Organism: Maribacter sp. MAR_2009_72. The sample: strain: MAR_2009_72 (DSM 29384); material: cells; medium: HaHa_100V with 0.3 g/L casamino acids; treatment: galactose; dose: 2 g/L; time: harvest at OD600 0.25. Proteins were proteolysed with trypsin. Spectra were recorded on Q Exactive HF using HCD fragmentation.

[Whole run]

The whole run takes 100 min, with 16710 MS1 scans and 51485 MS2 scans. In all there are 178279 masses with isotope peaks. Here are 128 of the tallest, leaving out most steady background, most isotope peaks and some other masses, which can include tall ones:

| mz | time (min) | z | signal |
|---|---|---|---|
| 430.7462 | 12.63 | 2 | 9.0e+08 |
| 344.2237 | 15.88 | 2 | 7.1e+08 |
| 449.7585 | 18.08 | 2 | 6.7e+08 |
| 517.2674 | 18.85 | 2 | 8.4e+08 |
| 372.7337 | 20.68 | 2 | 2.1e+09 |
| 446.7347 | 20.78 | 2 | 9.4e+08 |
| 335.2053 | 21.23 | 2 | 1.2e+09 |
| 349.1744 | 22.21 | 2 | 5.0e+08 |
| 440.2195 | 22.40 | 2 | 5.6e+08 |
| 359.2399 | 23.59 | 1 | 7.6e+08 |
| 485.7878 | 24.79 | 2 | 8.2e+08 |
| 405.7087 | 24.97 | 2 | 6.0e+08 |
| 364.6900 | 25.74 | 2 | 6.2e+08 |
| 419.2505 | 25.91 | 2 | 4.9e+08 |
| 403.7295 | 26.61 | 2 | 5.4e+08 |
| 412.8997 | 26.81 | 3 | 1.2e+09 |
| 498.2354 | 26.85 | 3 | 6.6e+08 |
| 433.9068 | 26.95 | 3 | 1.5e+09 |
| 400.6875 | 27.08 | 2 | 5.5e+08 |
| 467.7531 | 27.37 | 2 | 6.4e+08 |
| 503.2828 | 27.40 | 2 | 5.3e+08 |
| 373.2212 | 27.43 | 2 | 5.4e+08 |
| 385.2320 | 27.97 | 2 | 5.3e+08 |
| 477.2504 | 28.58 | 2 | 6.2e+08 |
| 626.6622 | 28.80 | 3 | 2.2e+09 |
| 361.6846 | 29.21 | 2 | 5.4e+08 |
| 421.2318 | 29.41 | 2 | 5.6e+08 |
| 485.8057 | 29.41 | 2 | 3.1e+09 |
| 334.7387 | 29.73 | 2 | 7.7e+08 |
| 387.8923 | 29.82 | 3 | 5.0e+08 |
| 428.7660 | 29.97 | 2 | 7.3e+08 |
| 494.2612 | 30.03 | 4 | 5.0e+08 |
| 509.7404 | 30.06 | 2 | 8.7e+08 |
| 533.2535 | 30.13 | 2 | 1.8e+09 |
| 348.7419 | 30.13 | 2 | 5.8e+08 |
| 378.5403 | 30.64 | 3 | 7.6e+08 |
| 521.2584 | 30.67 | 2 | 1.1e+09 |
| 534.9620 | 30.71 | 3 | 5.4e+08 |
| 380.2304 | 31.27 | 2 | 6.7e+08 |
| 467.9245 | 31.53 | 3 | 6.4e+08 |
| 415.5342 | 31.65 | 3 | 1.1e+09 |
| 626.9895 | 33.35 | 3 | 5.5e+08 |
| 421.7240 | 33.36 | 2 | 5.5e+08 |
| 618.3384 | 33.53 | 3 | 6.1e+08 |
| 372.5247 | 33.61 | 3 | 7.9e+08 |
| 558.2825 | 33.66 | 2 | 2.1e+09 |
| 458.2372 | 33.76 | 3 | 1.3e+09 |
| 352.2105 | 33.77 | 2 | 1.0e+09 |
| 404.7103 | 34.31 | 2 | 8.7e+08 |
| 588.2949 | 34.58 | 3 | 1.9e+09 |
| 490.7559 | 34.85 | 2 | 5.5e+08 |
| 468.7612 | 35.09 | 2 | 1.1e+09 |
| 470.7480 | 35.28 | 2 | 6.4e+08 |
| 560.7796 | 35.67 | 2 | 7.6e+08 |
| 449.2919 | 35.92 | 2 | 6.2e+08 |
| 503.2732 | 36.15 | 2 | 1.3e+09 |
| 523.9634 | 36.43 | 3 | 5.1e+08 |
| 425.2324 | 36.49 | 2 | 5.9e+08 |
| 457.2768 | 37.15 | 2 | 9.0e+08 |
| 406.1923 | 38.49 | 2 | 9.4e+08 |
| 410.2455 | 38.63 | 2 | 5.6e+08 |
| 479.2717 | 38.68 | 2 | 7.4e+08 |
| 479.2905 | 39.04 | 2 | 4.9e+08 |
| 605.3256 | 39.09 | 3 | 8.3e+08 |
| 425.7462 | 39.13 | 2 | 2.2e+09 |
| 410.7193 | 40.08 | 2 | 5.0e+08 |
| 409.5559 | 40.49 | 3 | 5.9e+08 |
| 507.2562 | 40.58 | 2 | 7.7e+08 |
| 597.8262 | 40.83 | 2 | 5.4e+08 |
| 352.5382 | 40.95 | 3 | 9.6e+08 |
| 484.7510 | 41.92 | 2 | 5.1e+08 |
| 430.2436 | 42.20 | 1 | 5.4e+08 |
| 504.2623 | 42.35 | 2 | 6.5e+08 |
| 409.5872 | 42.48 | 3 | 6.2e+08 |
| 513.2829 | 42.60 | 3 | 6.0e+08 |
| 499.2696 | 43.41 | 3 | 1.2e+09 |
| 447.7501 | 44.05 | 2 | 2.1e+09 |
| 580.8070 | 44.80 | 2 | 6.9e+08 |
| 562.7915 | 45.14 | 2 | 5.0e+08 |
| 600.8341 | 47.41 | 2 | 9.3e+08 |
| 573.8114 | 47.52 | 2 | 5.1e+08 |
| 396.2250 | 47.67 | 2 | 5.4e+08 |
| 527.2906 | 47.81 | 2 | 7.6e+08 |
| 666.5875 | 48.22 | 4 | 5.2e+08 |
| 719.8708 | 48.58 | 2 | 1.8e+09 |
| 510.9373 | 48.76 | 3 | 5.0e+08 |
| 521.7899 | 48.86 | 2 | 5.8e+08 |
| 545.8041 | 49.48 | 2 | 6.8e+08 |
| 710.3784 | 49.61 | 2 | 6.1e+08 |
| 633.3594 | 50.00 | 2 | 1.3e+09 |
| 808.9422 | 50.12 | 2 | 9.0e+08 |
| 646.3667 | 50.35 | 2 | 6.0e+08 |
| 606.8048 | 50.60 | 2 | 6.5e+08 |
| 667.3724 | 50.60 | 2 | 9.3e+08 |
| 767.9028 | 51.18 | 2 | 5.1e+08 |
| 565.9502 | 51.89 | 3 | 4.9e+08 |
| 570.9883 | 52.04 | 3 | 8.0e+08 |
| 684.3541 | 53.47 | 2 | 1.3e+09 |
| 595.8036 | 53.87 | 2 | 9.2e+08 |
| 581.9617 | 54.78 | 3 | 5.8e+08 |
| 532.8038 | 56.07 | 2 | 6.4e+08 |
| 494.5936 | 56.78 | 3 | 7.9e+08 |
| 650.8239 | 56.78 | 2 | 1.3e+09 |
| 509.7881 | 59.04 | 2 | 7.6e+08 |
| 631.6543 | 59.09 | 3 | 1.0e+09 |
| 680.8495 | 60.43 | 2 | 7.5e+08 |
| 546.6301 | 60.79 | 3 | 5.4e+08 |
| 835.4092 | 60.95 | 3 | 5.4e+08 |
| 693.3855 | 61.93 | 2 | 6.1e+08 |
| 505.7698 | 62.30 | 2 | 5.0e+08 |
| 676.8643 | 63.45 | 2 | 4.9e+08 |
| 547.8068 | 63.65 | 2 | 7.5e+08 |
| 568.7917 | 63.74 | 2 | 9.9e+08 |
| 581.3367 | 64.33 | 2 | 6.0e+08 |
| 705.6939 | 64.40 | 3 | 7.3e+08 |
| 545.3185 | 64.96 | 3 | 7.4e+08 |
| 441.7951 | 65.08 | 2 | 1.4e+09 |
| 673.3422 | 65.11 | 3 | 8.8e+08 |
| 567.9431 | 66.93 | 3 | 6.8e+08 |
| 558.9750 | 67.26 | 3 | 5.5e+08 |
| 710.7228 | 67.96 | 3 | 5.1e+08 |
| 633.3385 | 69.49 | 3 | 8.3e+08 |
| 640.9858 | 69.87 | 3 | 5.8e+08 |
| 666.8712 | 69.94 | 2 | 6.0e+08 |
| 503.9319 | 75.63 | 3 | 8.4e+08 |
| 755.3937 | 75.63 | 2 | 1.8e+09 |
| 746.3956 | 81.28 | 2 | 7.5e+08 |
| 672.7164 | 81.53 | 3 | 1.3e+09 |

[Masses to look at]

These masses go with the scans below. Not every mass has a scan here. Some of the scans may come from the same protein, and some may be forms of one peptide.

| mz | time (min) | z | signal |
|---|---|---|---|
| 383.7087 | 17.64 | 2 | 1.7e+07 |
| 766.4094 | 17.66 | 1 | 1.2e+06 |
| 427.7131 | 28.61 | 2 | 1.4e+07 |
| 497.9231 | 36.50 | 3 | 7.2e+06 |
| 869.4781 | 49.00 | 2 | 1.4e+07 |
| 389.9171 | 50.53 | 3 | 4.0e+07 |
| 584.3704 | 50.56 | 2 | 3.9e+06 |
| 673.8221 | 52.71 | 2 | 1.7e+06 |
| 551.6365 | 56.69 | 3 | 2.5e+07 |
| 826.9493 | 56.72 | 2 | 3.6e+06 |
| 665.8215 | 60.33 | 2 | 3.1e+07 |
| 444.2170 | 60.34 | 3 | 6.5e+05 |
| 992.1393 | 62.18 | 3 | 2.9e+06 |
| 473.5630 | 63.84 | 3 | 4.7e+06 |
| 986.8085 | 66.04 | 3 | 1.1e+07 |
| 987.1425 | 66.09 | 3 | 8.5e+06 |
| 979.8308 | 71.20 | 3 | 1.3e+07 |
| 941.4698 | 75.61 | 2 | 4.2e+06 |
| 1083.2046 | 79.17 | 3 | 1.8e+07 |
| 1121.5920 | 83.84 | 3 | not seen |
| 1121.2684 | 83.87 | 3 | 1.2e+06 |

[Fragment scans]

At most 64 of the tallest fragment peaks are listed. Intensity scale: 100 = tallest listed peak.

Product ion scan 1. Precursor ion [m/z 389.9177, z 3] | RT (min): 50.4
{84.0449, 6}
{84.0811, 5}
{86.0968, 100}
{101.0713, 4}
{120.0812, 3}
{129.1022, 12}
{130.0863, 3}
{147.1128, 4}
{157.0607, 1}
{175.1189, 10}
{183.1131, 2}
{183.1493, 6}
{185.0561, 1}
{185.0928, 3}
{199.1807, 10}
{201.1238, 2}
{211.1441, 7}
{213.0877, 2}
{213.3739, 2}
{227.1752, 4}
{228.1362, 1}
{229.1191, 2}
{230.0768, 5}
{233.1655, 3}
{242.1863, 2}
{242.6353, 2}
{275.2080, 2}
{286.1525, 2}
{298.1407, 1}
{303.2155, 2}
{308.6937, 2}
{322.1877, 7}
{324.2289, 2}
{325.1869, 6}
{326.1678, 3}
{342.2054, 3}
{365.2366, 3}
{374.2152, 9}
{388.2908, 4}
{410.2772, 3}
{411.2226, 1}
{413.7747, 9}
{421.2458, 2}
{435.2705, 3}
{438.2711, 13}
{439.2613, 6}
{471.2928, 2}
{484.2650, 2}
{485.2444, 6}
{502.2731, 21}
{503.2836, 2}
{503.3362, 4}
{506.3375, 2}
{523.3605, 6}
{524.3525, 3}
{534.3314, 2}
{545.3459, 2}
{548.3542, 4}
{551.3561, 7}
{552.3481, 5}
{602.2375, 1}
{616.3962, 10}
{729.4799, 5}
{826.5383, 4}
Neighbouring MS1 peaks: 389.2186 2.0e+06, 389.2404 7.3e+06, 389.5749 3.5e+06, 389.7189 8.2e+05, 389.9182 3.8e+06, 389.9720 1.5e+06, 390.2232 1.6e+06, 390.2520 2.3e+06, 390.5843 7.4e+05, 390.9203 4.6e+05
Interpreted peaks:
147.1128: y1 +K
275.2080: y2 +K
388.2908: y3 +I
616.3962: y5 +ID
729.4799: y6 +L
826.5383: y7 +P
413.7747: y7²⁺
471.2928: y8²⁺ +D
227.1752: b2 +IL
342.2054: b3 +D
439.2613: b4 +P
552.3481: b5 +L
129.1022: y1-H2O
130.0863: y1-NH3
421.2458: b4-H2O
534.3314: b5-H2O
199.1807: a2
185.0928: DP-CO internal
201.1238: LD-CO internal
213.0877: DP internal
229.1191: LD internal
242.1863: IK internal
84.0811: immonium K-NH3
86.0968: immonium L/I
Suggested sequence: ILDPLIDIKK
Chance of being right: 99%
Another precursor seems to contribute: LPLNLIQAQR (3+, m/z 389.24): y1 175.1189, b2 211.1441, b3 324.2289, y3 374.2152, b4 438.2711, y4 502.2731, b5 551.3561

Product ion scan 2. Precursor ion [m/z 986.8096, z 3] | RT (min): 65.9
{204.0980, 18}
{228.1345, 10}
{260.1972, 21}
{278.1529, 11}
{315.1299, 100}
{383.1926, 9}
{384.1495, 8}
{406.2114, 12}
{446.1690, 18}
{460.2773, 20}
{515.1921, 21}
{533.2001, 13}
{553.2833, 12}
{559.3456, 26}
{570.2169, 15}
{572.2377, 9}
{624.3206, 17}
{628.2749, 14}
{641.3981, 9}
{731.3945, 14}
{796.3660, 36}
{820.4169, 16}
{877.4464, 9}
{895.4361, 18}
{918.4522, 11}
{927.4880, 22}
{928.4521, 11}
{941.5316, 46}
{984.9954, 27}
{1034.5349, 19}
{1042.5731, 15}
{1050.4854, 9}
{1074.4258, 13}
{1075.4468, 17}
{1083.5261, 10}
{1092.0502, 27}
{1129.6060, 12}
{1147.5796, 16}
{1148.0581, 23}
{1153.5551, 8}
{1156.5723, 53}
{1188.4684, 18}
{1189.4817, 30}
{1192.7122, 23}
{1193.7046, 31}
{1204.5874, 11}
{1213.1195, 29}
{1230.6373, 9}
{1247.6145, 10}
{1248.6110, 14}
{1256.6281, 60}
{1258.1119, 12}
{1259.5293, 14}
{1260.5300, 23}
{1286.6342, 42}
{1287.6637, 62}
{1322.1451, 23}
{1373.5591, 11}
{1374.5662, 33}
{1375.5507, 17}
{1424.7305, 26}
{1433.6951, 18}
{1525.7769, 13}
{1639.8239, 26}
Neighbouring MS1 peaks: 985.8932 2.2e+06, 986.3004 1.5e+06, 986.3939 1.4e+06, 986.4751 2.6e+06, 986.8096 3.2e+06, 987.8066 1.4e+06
Interpreted peaks:
260.1972: y2 +LK
460.2773: y4 +AE
559.3456: y5 +V
731.3945: y7 +GD
941.5316: y9 +PL
1042.5731: y10 +T
1129.6060: y11 +S
1230.6373: y12 +T
1287.6637: y13 +G
1424.7305: y14 +H
1525.7769: y15 +T
1639.8239: y16 +N
820.4169: y16²⁺
927.4880: y18²⁺ +TI
984.9954: y19²⁺ +D
1034.5349: y20²⁺ +V
1092.0502: y21²⁺ +D
1156.5723: y22²⁺ +E
1213.1195: y23²⁺ +I
1256.6281: y24²⁺ +S
1322.1451: y25²⁺ +M
315.1299: b3 +DAQ
446.1690: b4 +M
533.2001: b5 +S
1083.5261: y21-NH3²⁺
1147.5796: y22-H2O²⁺
1148.0581: y22-NH3²⁺
1204.5874: y23-NH3²⁺
1247.6145: y24-H2O²⁺
515.1921: b5-H2O
628.2749: b6-H2O
1188.4684: b11-NH3
228.1345: IN internal
383.1926: PLGD internal
1189.4817: b11-NH3 isotope
Suggested sequence: DAQMSIEDVDTINTHGTSTPLGDVAELK picked at isotope +1
Chance of being right: 99%

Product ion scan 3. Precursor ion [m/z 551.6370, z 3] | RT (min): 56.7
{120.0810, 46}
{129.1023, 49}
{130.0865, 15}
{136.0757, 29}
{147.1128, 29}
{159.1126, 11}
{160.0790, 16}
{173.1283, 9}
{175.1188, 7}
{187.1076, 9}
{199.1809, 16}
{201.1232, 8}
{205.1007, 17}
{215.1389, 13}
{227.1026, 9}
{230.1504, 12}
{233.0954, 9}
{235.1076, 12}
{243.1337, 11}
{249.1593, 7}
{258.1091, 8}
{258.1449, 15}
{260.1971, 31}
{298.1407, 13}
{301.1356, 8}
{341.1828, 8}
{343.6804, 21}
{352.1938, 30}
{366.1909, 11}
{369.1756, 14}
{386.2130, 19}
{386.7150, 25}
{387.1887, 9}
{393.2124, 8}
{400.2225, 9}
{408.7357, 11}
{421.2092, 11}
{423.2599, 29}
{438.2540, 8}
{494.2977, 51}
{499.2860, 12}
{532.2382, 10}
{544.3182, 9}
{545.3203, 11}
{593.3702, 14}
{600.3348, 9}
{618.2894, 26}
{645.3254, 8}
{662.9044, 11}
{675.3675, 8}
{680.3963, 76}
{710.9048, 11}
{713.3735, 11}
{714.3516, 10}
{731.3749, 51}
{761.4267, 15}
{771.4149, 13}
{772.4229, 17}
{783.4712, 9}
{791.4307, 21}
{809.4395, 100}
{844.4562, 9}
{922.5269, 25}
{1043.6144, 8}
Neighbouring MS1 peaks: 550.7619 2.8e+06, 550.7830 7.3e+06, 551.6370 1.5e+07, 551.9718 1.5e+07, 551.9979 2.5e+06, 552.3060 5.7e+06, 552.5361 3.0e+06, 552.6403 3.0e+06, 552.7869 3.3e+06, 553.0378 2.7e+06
Interpreted peaks:
147.1128: y1 +K
260.1971: y2 +L
423.2599: y3 +Y
494.2977: y4 +A
593.3702: y5 +V
680.3963: y6 +S
809.4395: y7 +E
922.5269: y8 +L
710.9048: y12²⁺
761.4267: y13²⁺ +T
233.0954: b2 +MT
618.2894: b5 +KEQ
731.3749: b6 +L
366.1909: b6²⁺
844.4562: b7 +L
129.1023: y1-H2O
130.0865: y1-NH3
791.4307: y7-H2O
301.1356: b5-NH3²⁺
714.3516: b6-NH3
205.1007: a2
159.1126: SV-CO internal
187.1076: SV internal
215.1389: LE-CO internal
230.1504: TK internal
235.1076: AY internal
243.1337: LE internal
258.1091: EQ internal
258.1449: KE internal
387.1887: ESVA internal
421.2092: SVAY internal
499.2860: KEQL internal
136.0757: immonium Y
Suggested sequence: MTKEQLLESVAYLK
Chance of being right: 99%

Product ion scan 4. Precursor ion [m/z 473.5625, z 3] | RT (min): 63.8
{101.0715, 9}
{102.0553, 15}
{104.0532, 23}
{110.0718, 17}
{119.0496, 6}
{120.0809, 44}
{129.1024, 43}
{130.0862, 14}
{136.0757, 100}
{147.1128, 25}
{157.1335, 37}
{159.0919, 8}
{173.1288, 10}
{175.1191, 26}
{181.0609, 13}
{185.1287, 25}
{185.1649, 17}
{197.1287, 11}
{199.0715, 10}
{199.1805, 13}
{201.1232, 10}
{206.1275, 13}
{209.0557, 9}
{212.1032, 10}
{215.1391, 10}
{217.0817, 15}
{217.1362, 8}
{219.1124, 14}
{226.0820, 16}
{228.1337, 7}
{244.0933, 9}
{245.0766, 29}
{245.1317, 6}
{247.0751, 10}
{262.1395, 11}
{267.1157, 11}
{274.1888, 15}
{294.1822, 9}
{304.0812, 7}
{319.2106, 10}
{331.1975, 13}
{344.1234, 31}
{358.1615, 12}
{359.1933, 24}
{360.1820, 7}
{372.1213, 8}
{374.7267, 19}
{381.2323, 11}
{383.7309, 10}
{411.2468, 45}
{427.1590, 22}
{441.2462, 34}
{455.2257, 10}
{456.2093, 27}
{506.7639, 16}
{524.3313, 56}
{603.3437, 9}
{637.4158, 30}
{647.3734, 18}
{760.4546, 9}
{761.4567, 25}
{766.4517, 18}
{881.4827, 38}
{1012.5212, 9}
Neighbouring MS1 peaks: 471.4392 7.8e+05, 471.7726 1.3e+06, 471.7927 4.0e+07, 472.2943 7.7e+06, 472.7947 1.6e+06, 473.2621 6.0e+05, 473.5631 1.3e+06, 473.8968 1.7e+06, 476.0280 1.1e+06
Interpreted peaks:
175.1191: y1 +R
274.1888: y2 +V
411.2468: y3 +H
206.1275: y3²⁺
524.3313: y4 +L
637.4158: y5 +L
319.2106: y5²⁺
766.4517: y6 +E
383.7309: y6²⁺
881.4827: y7 +D
441.2462: y7²⁺
1012.5212: y8 +M
506.7639: y8²⁺
244.0933: b2 +EN
374.7267: y6-H2O²⁺
226.0820: b2-H2O
102.0553: a1
217.0817: DE-CO internal
245.0766: DE internal
247.0751: MD internal
358.1615: DEL internal
104.0532: immonium M
110.0718: immonium H
136.0757: immonium Y
Suggested sequence: ENYMDELLHVR
Chance of being right: 99%

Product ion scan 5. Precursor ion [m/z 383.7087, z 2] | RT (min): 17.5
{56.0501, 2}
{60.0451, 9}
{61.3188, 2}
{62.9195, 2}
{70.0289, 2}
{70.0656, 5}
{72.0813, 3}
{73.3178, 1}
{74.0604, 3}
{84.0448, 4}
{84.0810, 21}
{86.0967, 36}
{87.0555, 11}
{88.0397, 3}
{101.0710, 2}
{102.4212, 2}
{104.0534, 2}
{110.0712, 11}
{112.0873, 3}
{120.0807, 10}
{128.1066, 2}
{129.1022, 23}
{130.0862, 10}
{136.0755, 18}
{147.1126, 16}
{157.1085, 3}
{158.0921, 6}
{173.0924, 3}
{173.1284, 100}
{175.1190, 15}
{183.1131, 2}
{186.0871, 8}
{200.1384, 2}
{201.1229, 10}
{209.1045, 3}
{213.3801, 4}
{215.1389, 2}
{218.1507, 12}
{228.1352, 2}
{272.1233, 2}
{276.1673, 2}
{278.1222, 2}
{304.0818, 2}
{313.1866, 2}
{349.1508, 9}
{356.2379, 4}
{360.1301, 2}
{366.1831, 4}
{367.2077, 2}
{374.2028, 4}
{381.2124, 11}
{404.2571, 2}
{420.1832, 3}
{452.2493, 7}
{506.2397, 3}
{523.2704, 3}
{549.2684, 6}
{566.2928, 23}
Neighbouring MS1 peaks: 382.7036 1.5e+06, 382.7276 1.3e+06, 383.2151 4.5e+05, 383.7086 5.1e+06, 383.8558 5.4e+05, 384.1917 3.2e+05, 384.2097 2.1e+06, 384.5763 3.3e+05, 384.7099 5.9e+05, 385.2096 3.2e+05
Interpreted peaks:
147.1126: y1 +K
218.1507: y2 +A
381.2124: y3 +Y
452.2493: y4 +A
566.2928: y5 +N
201.1229: b2 +SL
549.2684: b5 +NAY
129.1022: y1-H2O
130.0862: y1-NH3
200.1384: y2-H2O
183.1131: b2-H2O
60.0451: a1
173.1284: a2
158.0921: NA-CO internal
186.0871: NA internal
228.1352: LN internal
349.1508: NAY internal
84.0810: immonium K-NH3
86.0967: immonium L/I
87.0555: immonium N
136.0755: immonium Y
Suggested sequence: SLNAYAK
Chance of being right: 99%

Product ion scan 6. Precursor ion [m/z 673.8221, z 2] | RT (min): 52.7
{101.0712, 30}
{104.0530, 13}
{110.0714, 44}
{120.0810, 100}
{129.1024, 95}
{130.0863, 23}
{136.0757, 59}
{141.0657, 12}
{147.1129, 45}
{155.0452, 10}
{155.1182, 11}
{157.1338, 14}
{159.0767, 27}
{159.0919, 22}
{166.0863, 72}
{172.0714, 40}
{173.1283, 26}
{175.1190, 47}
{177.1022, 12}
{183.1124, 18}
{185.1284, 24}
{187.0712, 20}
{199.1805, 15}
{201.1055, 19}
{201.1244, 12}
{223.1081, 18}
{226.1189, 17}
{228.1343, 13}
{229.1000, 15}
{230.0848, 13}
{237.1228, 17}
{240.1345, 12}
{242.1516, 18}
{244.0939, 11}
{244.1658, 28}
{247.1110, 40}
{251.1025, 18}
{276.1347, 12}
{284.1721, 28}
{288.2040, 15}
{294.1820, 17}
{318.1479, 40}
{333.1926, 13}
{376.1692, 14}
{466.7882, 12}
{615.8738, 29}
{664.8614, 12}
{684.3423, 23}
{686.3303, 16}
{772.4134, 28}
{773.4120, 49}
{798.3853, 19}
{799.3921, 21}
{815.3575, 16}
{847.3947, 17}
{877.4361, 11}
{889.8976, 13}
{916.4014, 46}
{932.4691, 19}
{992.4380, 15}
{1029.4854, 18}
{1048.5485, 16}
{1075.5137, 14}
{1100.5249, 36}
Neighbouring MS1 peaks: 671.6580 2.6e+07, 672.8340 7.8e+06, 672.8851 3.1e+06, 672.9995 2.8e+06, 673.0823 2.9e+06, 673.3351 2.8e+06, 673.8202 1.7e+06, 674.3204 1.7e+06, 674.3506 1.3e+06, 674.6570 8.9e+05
Interpreted peaks:
147.1129: y1 +K
294.1820: y2 +F
815.3575: y7
916.4014: y8 +T
1029.4854: y9 +I
1100.5249: y10 +A
247.1110: b2 +VM[Oxidation]
318.1479: b3 +A
129.1024: y1-H2O
130.0863: y1-NH3
183.1124: b2-CH4SO
229.1000: b2-H2O
104.0530: immonium M
120.0810: immonium F
Suggested sequence: VM[Oxidation]AITSFGDDFK
Chance of being right: 90%

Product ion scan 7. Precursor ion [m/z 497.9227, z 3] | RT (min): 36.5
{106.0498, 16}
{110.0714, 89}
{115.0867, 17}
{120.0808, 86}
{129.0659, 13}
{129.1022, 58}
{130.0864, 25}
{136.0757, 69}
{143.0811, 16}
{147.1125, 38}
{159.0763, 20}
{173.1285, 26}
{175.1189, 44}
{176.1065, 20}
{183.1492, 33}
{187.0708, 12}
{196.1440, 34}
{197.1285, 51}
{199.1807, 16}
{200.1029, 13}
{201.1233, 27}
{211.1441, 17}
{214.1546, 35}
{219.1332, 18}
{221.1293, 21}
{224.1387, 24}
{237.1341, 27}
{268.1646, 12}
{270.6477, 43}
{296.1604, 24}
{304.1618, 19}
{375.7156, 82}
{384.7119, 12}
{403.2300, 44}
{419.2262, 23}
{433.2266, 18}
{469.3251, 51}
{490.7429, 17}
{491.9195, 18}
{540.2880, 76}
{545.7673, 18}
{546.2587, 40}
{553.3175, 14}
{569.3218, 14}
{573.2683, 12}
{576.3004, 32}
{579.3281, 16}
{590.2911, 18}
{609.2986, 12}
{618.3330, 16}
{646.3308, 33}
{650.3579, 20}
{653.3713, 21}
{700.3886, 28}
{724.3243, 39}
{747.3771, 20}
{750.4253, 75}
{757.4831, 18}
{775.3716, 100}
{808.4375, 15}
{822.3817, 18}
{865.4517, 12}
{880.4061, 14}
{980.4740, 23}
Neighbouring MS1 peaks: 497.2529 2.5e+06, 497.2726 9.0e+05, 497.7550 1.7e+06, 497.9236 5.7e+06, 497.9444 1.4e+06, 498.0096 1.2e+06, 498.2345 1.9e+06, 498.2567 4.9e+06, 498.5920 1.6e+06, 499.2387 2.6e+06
Interpreted peaks:
175.1189: y1 +R
304.1618: y2 +E
403.2300: y3 +V
540.2880: y4 +H
270.6477: y4²⁺
653.3713: y5 +L
750.4253: y6 +P
375.7156: y6²⁺
865.4517: y7 +D
433.2266: y7²⁺
980.4740: y8 +D
490.7429: y8²⁺
590.2911: y10²⁺ +AQ
545.7673: y9-H2O²⁺
546.2587: y9-NH3²⁺
224.1387: b2-H2O
296.1604: b3-NH3
609.2986: b6-H2O
724.3243: b7-H2O
214.1546: a2
491.9195: parent-H2O³⁺
115.0867: AA-CO internal
143.0811: AA internal
183.1492: PL-CO internal
200.1029: AQ internal
211.1441: PL internal
237.1341: HV internal
110.0714: immonium H
Suggested sequence: QLAAQDDPLHVER
Chance of being right: 99%

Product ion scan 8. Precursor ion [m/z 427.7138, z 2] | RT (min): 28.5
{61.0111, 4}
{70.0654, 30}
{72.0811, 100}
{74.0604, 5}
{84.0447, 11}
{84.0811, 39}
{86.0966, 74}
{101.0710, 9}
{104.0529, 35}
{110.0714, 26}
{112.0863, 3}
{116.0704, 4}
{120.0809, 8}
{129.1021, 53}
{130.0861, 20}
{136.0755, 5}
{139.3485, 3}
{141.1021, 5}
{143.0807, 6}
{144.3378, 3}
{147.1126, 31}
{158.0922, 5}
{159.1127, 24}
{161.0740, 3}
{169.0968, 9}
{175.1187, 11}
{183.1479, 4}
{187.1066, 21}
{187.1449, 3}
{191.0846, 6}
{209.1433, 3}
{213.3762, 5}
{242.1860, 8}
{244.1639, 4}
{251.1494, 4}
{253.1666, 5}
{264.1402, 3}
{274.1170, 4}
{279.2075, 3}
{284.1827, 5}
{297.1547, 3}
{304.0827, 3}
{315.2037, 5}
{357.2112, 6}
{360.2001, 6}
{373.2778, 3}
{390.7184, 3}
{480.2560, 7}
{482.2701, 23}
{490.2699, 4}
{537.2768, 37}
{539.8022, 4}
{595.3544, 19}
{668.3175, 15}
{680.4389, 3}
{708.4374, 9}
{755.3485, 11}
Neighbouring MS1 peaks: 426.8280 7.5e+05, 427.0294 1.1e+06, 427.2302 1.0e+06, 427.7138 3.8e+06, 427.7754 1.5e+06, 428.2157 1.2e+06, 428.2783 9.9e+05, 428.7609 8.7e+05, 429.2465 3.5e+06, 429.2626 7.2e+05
Interpreted peaks:
175.1187: y1 +R
480.2560: y4 +GTF
537.2768: y5 +G
668.3175: y6 +M
755.3485: y7 +S
187.1066: b2 +VS
158.0922: y1-NH3
169.0968: b2-H2O
159.1127: a2
72.0811: immonium V
74.0604: immonium T
104.0529: immonium M
112.0863: immonium R-NH3
120.0809: immonium F
Suggested sequence: VSMGGTFR
Chance of being right: 99%

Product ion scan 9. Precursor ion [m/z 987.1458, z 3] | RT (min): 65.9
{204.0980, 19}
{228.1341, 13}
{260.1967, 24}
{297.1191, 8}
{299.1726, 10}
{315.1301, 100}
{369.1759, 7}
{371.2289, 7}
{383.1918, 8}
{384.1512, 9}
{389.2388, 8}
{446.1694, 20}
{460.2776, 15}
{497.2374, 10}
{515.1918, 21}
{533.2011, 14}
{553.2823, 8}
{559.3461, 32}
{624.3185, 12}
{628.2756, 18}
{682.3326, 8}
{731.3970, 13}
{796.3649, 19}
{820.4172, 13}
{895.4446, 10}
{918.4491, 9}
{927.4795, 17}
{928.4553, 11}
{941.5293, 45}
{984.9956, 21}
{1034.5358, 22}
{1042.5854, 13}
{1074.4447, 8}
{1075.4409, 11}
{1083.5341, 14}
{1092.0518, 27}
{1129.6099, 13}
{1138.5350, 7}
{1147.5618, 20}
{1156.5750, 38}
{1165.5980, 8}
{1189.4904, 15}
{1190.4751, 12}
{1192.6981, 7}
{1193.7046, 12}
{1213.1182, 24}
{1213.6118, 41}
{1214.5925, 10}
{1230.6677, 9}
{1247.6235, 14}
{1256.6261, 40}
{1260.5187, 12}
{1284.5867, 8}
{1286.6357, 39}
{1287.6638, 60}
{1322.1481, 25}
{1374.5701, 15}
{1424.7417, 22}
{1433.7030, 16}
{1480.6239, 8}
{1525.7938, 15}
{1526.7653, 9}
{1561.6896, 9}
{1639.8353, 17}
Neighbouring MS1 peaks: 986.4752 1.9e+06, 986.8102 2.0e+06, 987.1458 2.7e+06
Interpreted peaks:
260.1967: y2 +LK
389.2388: y3 +E
460.2776: y4 +A
559.3461: y5 +V
731.3970: y7 +GD
941.5293: y9 +PL
1042.5854: y10 +T
1129.6099: y11 +S
1230.6677: y12 +T
1287.6638: y13 +G
1424.7417: y14 +H
1525.7938: y15 +T
1639.8353: y16 +N
820.4172: y16²⁺
927.4795: y18²⁺ +TI
984.9956: y19²⁺ +D
1034.5358: y20²⁺ +V
1092.0518: y21²⁺ +D
1156.5750: y22²⁺ +E
1213.1182: y23²⁺ +I
1256.6261: y24²⁺ +S
1322.1481: y25²⁺ +M
315.1301: b3 +DAQ
446.1694: b4 +M
533.2011: b5 +S
371.2289: y3-H2O
1213.6118: y12-NH3
1083.5341: y21-NH3²⁺
1147.5618: y22-H2O²⁺
1247.6235: y24-H2O²⁺
297.1191: b3-H2O
515.1918: b5-H2O
628.2756: b6-H2O
228.1341: IN internal
383.1918: PLGD internal
Suggested sequence: DAQMSIEDVDTINTHGTSTPLGDVAELK picked at isotope +2
Chance of being right: 99%

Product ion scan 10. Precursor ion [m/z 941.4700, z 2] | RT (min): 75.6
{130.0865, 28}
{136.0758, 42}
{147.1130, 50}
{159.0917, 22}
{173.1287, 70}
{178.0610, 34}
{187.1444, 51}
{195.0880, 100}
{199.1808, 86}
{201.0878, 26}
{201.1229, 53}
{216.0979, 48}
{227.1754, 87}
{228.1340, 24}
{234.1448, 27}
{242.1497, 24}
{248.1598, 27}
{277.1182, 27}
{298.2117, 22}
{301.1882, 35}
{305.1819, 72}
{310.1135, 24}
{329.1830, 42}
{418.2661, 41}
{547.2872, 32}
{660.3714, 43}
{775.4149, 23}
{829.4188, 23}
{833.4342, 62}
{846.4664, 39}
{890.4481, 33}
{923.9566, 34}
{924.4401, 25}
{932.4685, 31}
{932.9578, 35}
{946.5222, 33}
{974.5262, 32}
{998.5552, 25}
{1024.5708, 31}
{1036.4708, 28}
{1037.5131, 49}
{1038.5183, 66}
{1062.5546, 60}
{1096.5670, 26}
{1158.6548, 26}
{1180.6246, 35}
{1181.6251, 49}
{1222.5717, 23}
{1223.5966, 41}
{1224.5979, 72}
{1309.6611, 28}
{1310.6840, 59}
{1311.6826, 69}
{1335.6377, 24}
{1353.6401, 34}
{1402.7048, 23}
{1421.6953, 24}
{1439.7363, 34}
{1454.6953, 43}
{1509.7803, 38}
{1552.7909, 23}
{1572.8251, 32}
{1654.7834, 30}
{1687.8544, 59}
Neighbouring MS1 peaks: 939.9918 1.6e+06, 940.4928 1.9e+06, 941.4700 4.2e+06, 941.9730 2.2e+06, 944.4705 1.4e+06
Interpreted peaks:
147.1130: y1 +K
234.1448: y2 +S
305.1819: y3 +A
547.2872: y5 +NQ
660.3714: y6 +L
846.4664: y8 +SV
974.5262: y9 +Q
1158.6548: y11 +AL
1402.7048: y13 +ED
1572.8251: y15 +GL
1687.8544: y16 +N[Deamidated]
195.0880: b2 +GH
310.1135: b3 +N[Deamidated]
1036.4708: b10
1222.5717: b12 +SV
130.0865: y1-NH3
932.4685: parent-H2O²⁺
932.9578: parent-NH3²⁺
329.1830: LQS internal
Suggested sequence: GHN[Deamidated]GLEDALQSVLNQASK
Chance of being right: 99%

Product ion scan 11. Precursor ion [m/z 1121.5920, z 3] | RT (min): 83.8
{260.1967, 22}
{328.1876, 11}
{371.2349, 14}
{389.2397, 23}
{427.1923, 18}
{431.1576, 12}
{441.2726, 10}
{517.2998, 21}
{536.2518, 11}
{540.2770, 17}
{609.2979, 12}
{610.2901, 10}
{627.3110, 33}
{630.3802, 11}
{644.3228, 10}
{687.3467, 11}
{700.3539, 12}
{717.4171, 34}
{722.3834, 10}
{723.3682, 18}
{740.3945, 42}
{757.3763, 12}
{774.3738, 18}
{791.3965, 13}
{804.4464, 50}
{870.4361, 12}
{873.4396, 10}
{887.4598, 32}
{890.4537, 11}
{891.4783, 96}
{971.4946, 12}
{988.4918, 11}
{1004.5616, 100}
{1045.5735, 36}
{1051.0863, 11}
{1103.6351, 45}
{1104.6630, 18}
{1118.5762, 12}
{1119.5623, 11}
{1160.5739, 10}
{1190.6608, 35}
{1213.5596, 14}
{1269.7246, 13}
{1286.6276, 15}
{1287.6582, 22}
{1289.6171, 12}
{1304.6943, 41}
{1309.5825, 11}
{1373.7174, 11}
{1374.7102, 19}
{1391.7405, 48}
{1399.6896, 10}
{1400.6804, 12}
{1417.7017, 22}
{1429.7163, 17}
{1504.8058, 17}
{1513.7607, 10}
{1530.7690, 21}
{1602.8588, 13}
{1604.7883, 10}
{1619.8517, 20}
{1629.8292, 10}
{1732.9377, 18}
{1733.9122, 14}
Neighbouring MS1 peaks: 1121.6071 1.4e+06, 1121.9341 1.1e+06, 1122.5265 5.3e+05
Interpreted peaks:
260.1967: y2 +LK
389.2397: y3 +E
517.2998: y4 +Q
630.3802: y5 +L
717.4171: y6 +S
804.4464: y7 +S
891.4783: y8 +S
1004.5616: y9 +L
1103.6351: y10 +V
1190.6608: y11 +S
1304.6943: y12 +N
1391.7405: y13 +S
1504.8058: y14 +L
1619.8517: y15 +D
1732.9377: y16 +L
627.3110: b6
740.3945: b7 +I
887.4598: b8 +F
1417.7017: b13
1530.7690: b14 +L
1629.8292: b15 +V
371.2349: y3-H2O
1287.6582: y12-NH3
1373.7174: y13-H2O
1374.7102: y13-NH3
609.2979: b6-H2O
610.2901: b6-NH3
722.3834: b7-H2O
723.3682: b7-NH3
870.4361: b8-NH3
1399.6896: b13-H2O
1400.6804: b13-NH3
1513.7607: b14-NH3
328.1876: VLD internal
427.1923: PNSQ internal
441.2726: LVLD internal
540.2770: PNSQI internal
687.3467: PNSQIF internal
Suggested sequence: ISPNSQIFSNN[Deamidated]TLLVLDLSNSVLSSSLQELK picked at isotope +1
Chance of being right: 50%
Other candidates: ISPNSQIFSN[Deamidated]NTLLVLDLSNSVLSSSLQELK picked at isotope +1 (40%)

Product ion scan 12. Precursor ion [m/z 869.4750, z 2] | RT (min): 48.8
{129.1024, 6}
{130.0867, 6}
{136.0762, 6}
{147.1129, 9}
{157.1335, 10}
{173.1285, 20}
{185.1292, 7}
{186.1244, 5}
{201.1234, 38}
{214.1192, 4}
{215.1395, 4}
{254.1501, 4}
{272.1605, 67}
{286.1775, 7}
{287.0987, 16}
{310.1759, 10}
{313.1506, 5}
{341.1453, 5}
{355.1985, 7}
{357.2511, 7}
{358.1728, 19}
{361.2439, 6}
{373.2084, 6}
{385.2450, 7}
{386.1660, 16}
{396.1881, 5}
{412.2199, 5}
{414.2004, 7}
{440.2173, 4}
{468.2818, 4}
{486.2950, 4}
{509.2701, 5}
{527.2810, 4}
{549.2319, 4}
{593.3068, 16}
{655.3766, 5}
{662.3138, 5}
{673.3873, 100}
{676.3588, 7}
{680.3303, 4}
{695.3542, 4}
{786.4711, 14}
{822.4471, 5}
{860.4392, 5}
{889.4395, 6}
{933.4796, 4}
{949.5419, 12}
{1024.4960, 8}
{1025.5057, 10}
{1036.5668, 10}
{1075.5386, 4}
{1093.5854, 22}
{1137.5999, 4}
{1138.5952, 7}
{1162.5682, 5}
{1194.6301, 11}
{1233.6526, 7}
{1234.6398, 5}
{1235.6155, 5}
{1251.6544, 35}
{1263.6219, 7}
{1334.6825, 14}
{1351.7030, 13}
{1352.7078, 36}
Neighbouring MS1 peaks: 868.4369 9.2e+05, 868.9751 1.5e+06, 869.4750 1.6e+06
Interpreted peaks:
147.1129: y1 +K
361.2439: y3 +TI
673.3873: y6 +PSQ
786.4711: y7 +I
949.5419: y8 +Y
1036.5668: y9 +S
1093.5854: y10 +G
1194.6301: y11 +T
1251.6544: y12 +G
1352.7078: y13 +T
201.1234: b2 +SI
272.1605: b3 +A
385.2450: b4 +I
486.2950: b5 +T
129.1024: y1-H2O
130.0867: y1-NH3
655.3766: y6-H2O
1233.6526: y12-H2O
1234.6398: y12-NH3
1334.6825: y13-H2O
254.1501: b3-H2O
468.2818: b5-H2O
173.1285: a2
357.2511: a4
157.1335: IA-CO internal
185.1292: IA internal
215.1395: IT internal
286.1775: AIT internal
313.1506: PSQ internal
373.2084: ITGT internal
414.2004: PSQT internal
527.2810: PSQTI internal
136.0762: immonium Y
Suggested sequence: SIAITGTGSYIPSQTIK picked at isotope +1
Chance of being right: 99%

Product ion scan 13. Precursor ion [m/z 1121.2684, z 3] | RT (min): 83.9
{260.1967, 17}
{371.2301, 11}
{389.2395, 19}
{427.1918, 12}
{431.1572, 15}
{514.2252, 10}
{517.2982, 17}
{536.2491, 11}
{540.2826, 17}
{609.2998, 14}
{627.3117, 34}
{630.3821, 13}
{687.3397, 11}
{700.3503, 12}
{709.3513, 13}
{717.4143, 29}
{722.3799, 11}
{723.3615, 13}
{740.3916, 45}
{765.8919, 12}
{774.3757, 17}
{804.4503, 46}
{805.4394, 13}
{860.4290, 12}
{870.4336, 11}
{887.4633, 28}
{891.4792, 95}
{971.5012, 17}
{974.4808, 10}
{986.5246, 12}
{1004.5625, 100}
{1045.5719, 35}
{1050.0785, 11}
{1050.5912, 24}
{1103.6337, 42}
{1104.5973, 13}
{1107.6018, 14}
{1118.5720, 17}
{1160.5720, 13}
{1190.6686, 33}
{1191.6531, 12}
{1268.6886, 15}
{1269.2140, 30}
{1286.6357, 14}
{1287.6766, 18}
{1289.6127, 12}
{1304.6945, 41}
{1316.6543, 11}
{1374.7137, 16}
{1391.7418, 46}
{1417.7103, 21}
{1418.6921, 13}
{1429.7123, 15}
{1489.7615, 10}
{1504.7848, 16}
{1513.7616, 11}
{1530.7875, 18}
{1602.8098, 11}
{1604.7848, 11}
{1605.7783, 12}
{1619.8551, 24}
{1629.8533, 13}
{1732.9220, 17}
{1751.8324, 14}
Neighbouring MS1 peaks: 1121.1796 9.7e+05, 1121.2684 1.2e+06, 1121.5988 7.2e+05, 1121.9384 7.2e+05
Interpreted peaks:
260.1967: y2 +LK
389.2395: y3 +E
517.2982: y4 +Q
630.3821: y5 +L
717.4143: y6 +S
804.4503: y7 +S
891.4792: y8 +S
1004.5625: y9 +L
1103.6337: y10 +V
1190.6686: y11 +S
1304.6945: y12 +N
1391.7418: y13 +S
1619.8551: y15 +DL
1732.9220: y16 +L
627.3117: b6
740.3916: b7 +I
887.4633: b8 +F
1417.7103: b13
1530.7875: b14 +L
1629.8533: b15 +V
371.2301: y3-H2O
1287.6766: y12-NH3
1374.7137: y13-NH3
1602.8098: y15-NH3
609.2998: b6-H2O
722.3799: b7-H2O
723.3615: b7-NH3
870.4336: b8-NH3
1513.7616: b14-NH3
427.1918: PNSQ internal
Suggested sequence: ISPNSQIFSNN[Deamidated]TLLVLDLSNSVLSSSLQELK
Chance of being right: 55%
Other candidates: ISPNSQIFSN[Deamidated]NTLLVLDLSNSVLSSSLQELK (35%)

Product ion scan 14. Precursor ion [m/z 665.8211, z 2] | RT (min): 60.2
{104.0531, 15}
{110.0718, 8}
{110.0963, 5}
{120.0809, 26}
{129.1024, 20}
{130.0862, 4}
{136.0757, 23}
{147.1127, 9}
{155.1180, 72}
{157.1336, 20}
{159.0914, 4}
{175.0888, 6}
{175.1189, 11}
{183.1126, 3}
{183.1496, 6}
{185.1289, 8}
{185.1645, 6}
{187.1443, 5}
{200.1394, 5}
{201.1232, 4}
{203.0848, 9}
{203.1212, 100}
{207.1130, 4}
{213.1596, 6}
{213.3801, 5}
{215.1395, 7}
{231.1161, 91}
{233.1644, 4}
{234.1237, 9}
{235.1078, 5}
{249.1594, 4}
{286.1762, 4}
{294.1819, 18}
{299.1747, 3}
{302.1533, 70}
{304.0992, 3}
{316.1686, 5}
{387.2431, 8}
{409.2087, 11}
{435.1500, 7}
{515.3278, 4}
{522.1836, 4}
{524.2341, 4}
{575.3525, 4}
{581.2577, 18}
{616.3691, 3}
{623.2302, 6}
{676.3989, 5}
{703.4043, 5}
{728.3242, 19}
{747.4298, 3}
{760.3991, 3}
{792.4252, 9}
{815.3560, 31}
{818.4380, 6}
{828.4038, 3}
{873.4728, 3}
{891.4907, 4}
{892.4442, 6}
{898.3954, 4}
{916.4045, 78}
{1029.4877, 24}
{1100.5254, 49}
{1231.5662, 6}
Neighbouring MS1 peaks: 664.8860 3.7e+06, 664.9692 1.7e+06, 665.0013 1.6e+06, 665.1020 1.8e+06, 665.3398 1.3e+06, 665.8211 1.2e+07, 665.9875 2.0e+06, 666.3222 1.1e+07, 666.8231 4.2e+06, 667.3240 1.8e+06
Against scan 6, this peptide measures about 16.00 Da lighter. Shared peaks include that scan's y1, y2, y7, y8, y9 and y10. Shifted by that mass: scan 6's b2 to 231.1161, b3 to 302.1533.
Interpreted peaks:
147.1127: y1 +K
294.1819: y2 +F
409.2087: y3 +D
524.2341: y4 +D
581.2577: y5 +G
728.3242: y6 +F
815.3560: y7 +S
916.4045: y8 +T
1029.4877: y9 +I
1100.5254: y10 +A
1231.5662: y11 +M
231.1161: b2 +VM
302.1533: b3 +A
129.1024: y1-H2O
130.0862: y1-NH3
898.3954: y8-H2O
203.1212: a2
157.1336: AI-CO internal
175.0888: MA-CO internal
185.1289: AI internal
187.1443: IT-CO internal
203.0848: MA internal
207.1130: SF-CO internal
215.1395: IT internal
235.1078: SF internal
286.1762: AIT internal
316.1686: MAI internal
435.1500: FGDD internal
104.0531: immonium M
120.0809: immonium F
Suggested sequence: VMAITSFGDDFK
Chance of being right: 99%

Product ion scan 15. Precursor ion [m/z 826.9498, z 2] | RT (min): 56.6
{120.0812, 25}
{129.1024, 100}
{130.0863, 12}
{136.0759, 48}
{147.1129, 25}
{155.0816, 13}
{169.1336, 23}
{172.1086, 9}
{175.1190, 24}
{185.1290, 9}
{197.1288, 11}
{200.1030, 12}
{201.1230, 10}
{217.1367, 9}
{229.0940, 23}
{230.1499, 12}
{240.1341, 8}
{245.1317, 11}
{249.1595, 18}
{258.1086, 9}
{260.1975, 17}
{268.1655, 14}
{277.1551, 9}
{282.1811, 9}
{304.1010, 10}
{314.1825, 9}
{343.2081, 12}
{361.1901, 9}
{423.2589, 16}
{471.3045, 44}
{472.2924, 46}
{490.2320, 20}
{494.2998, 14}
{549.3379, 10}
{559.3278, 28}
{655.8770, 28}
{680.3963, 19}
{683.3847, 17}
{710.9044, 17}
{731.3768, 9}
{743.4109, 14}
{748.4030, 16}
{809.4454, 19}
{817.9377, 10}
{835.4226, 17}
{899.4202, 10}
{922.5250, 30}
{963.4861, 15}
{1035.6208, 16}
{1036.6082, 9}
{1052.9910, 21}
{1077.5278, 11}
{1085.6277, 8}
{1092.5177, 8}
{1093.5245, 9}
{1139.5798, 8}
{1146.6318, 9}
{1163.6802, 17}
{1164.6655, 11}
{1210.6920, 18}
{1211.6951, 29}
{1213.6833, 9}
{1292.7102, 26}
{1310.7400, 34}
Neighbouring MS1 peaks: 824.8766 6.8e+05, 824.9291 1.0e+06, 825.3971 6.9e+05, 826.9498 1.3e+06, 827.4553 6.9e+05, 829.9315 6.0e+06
Same neutral mass as scan 3, in a different charge state and at about the same time. Shared peaks include scan 3's y1, y2, y3, y4, y6, y7, y8 and y12²⁺.
Interpreted peaks:
147.1129: y1 +K
260.1975: y2 +L
423.2589: y3 +Y
494.2998: y4 +A
680.3963: y6 +SV
809.4454: y7 +E
922.5250: y8 +L
1035.6208: y9 +L
1163.6802: y10 +Q
1292.7102: y11 +E
710.9044: y12²⁺ +K
361.1901: b3 +MTK
490.2320: b4 +E
731.3768: b6 +QL
129.1024: y1-H2O
130.0863: y1-NH3
1146.6318: y10-NH3
817.9377: parent-H2O²⁺
136.0759: immonium Y
Suggested sequence: MTKEQLLESVAYLK
Chance of being right: 99%

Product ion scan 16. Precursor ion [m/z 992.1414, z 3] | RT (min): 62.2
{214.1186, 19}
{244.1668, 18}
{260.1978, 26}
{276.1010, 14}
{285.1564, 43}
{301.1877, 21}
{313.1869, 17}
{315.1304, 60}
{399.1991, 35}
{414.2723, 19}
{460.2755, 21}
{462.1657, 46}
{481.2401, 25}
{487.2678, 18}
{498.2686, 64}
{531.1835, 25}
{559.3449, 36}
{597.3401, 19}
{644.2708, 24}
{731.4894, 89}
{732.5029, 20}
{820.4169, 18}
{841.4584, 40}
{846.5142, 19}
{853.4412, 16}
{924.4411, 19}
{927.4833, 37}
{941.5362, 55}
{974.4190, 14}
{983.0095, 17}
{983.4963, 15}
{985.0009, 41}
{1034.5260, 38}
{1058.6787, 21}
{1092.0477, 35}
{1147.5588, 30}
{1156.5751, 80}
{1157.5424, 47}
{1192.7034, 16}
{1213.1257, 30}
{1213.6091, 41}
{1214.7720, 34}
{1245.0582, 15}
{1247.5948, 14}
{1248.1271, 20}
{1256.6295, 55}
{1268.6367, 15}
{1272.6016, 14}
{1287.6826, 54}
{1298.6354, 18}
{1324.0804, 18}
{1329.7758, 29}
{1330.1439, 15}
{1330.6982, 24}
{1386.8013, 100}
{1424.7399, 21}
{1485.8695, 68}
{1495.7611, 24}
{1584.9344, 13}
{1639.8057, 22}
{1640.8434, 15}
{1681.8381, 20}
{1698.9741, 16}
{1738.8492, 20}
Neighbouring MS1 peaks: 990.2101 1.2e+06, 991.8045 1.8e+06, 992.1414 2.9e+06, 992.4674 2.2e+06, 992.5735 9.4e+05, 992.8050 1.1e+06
Interpreted peaks:
260.1978: y2 +LK
460.2755: y4 +AE
559.3449: y5 +V
941.5362: y9
1287.6826: y13
1424.7399: y14 +H
820.4169: y16²⁺ +NT
927.4833: y18²⁺ +TI
985.0009: y19²⁺ +D
1034.5260: y20²⁺ +V
1092.0477: y21²⁺ +D
1156.5751: y22²⁺ +E
1213.1257: y23²⁺ +I
1256.6295: y24²⁺ +S
1330.1439: y25²⁺ +M[Oxidation]
315.1304: b3 +DAQ
462.1657: b4 +M[Oxidation]
1147.5588: y22-H2O²⁺
1248.1271: y24-NH3²⁺
531.1835: b5-H2O
644.2708: b6-H2O
276.1010: QM[Oxidation] internal
Suggested sequence: DAQM[Oxidation]SIEDVDTINTHGTSTPLGDVAELK picked at isotope +1
Chance of being right: 99%

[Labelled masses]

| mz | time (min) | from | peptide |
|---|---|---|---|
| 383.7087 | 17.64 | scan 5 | SLNAYAK |
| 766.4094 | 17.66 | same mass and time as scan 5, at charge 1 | SLNAYAK |
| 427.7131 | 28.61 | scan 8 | VSMGGTFR |
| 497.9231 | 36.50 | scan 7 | QLAAQDDPLHVER |
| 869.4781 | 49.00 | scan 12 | SIAITGTGSYIPSQTIK picked at isotope +1 |
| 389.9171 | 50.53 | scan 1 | ILDPLIDIKK |
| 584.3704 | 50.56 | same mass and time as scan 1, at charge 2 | ILDPLIDIKK |
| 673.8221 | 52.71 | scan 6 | VM[Oxidation]AITSFGDDFK |
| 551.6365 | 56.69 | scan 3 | MTKEQLLESVAYLK |
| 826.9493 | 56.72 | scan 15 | MTKEQLLESVAYLK |
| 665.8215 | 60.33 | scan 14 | VMAITSFGDDFK |
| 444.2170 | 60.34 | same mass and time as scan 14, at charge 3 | VMAITSFGDDFK |
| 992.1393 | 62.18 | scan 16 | DAQM[Oxidation]SIEDVDTINTHGTSTPLGDVAELK picked at isotope +1 |
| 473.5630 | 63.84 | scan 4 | ENYMDELLHVR |
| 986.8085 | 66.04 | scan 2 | DAQMSIEDVDTINTHGTSTPLGDVAELK picked at isotope +1 |
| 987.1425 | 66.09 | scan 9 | DAQMSIEDVDTINTHGTSTPLGDVAELK picked at isotope +2 |
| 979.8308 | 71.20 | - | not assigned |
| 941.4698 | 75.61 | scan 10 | GHN[Deamidated]GLEDALQSVLNQASK |
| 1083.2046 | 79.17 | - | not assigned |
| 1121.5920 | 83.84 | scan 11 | ISPNSQIFSNN[Deamidated]TLLVLDLSNSVLSSSLQELK picked at isotope +1 (uncertain) |
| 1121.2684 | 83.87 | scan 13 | ISPNSQIFSNN[Deamidated]TLLVLDLSNSVLSSSLQELK (uncertain) |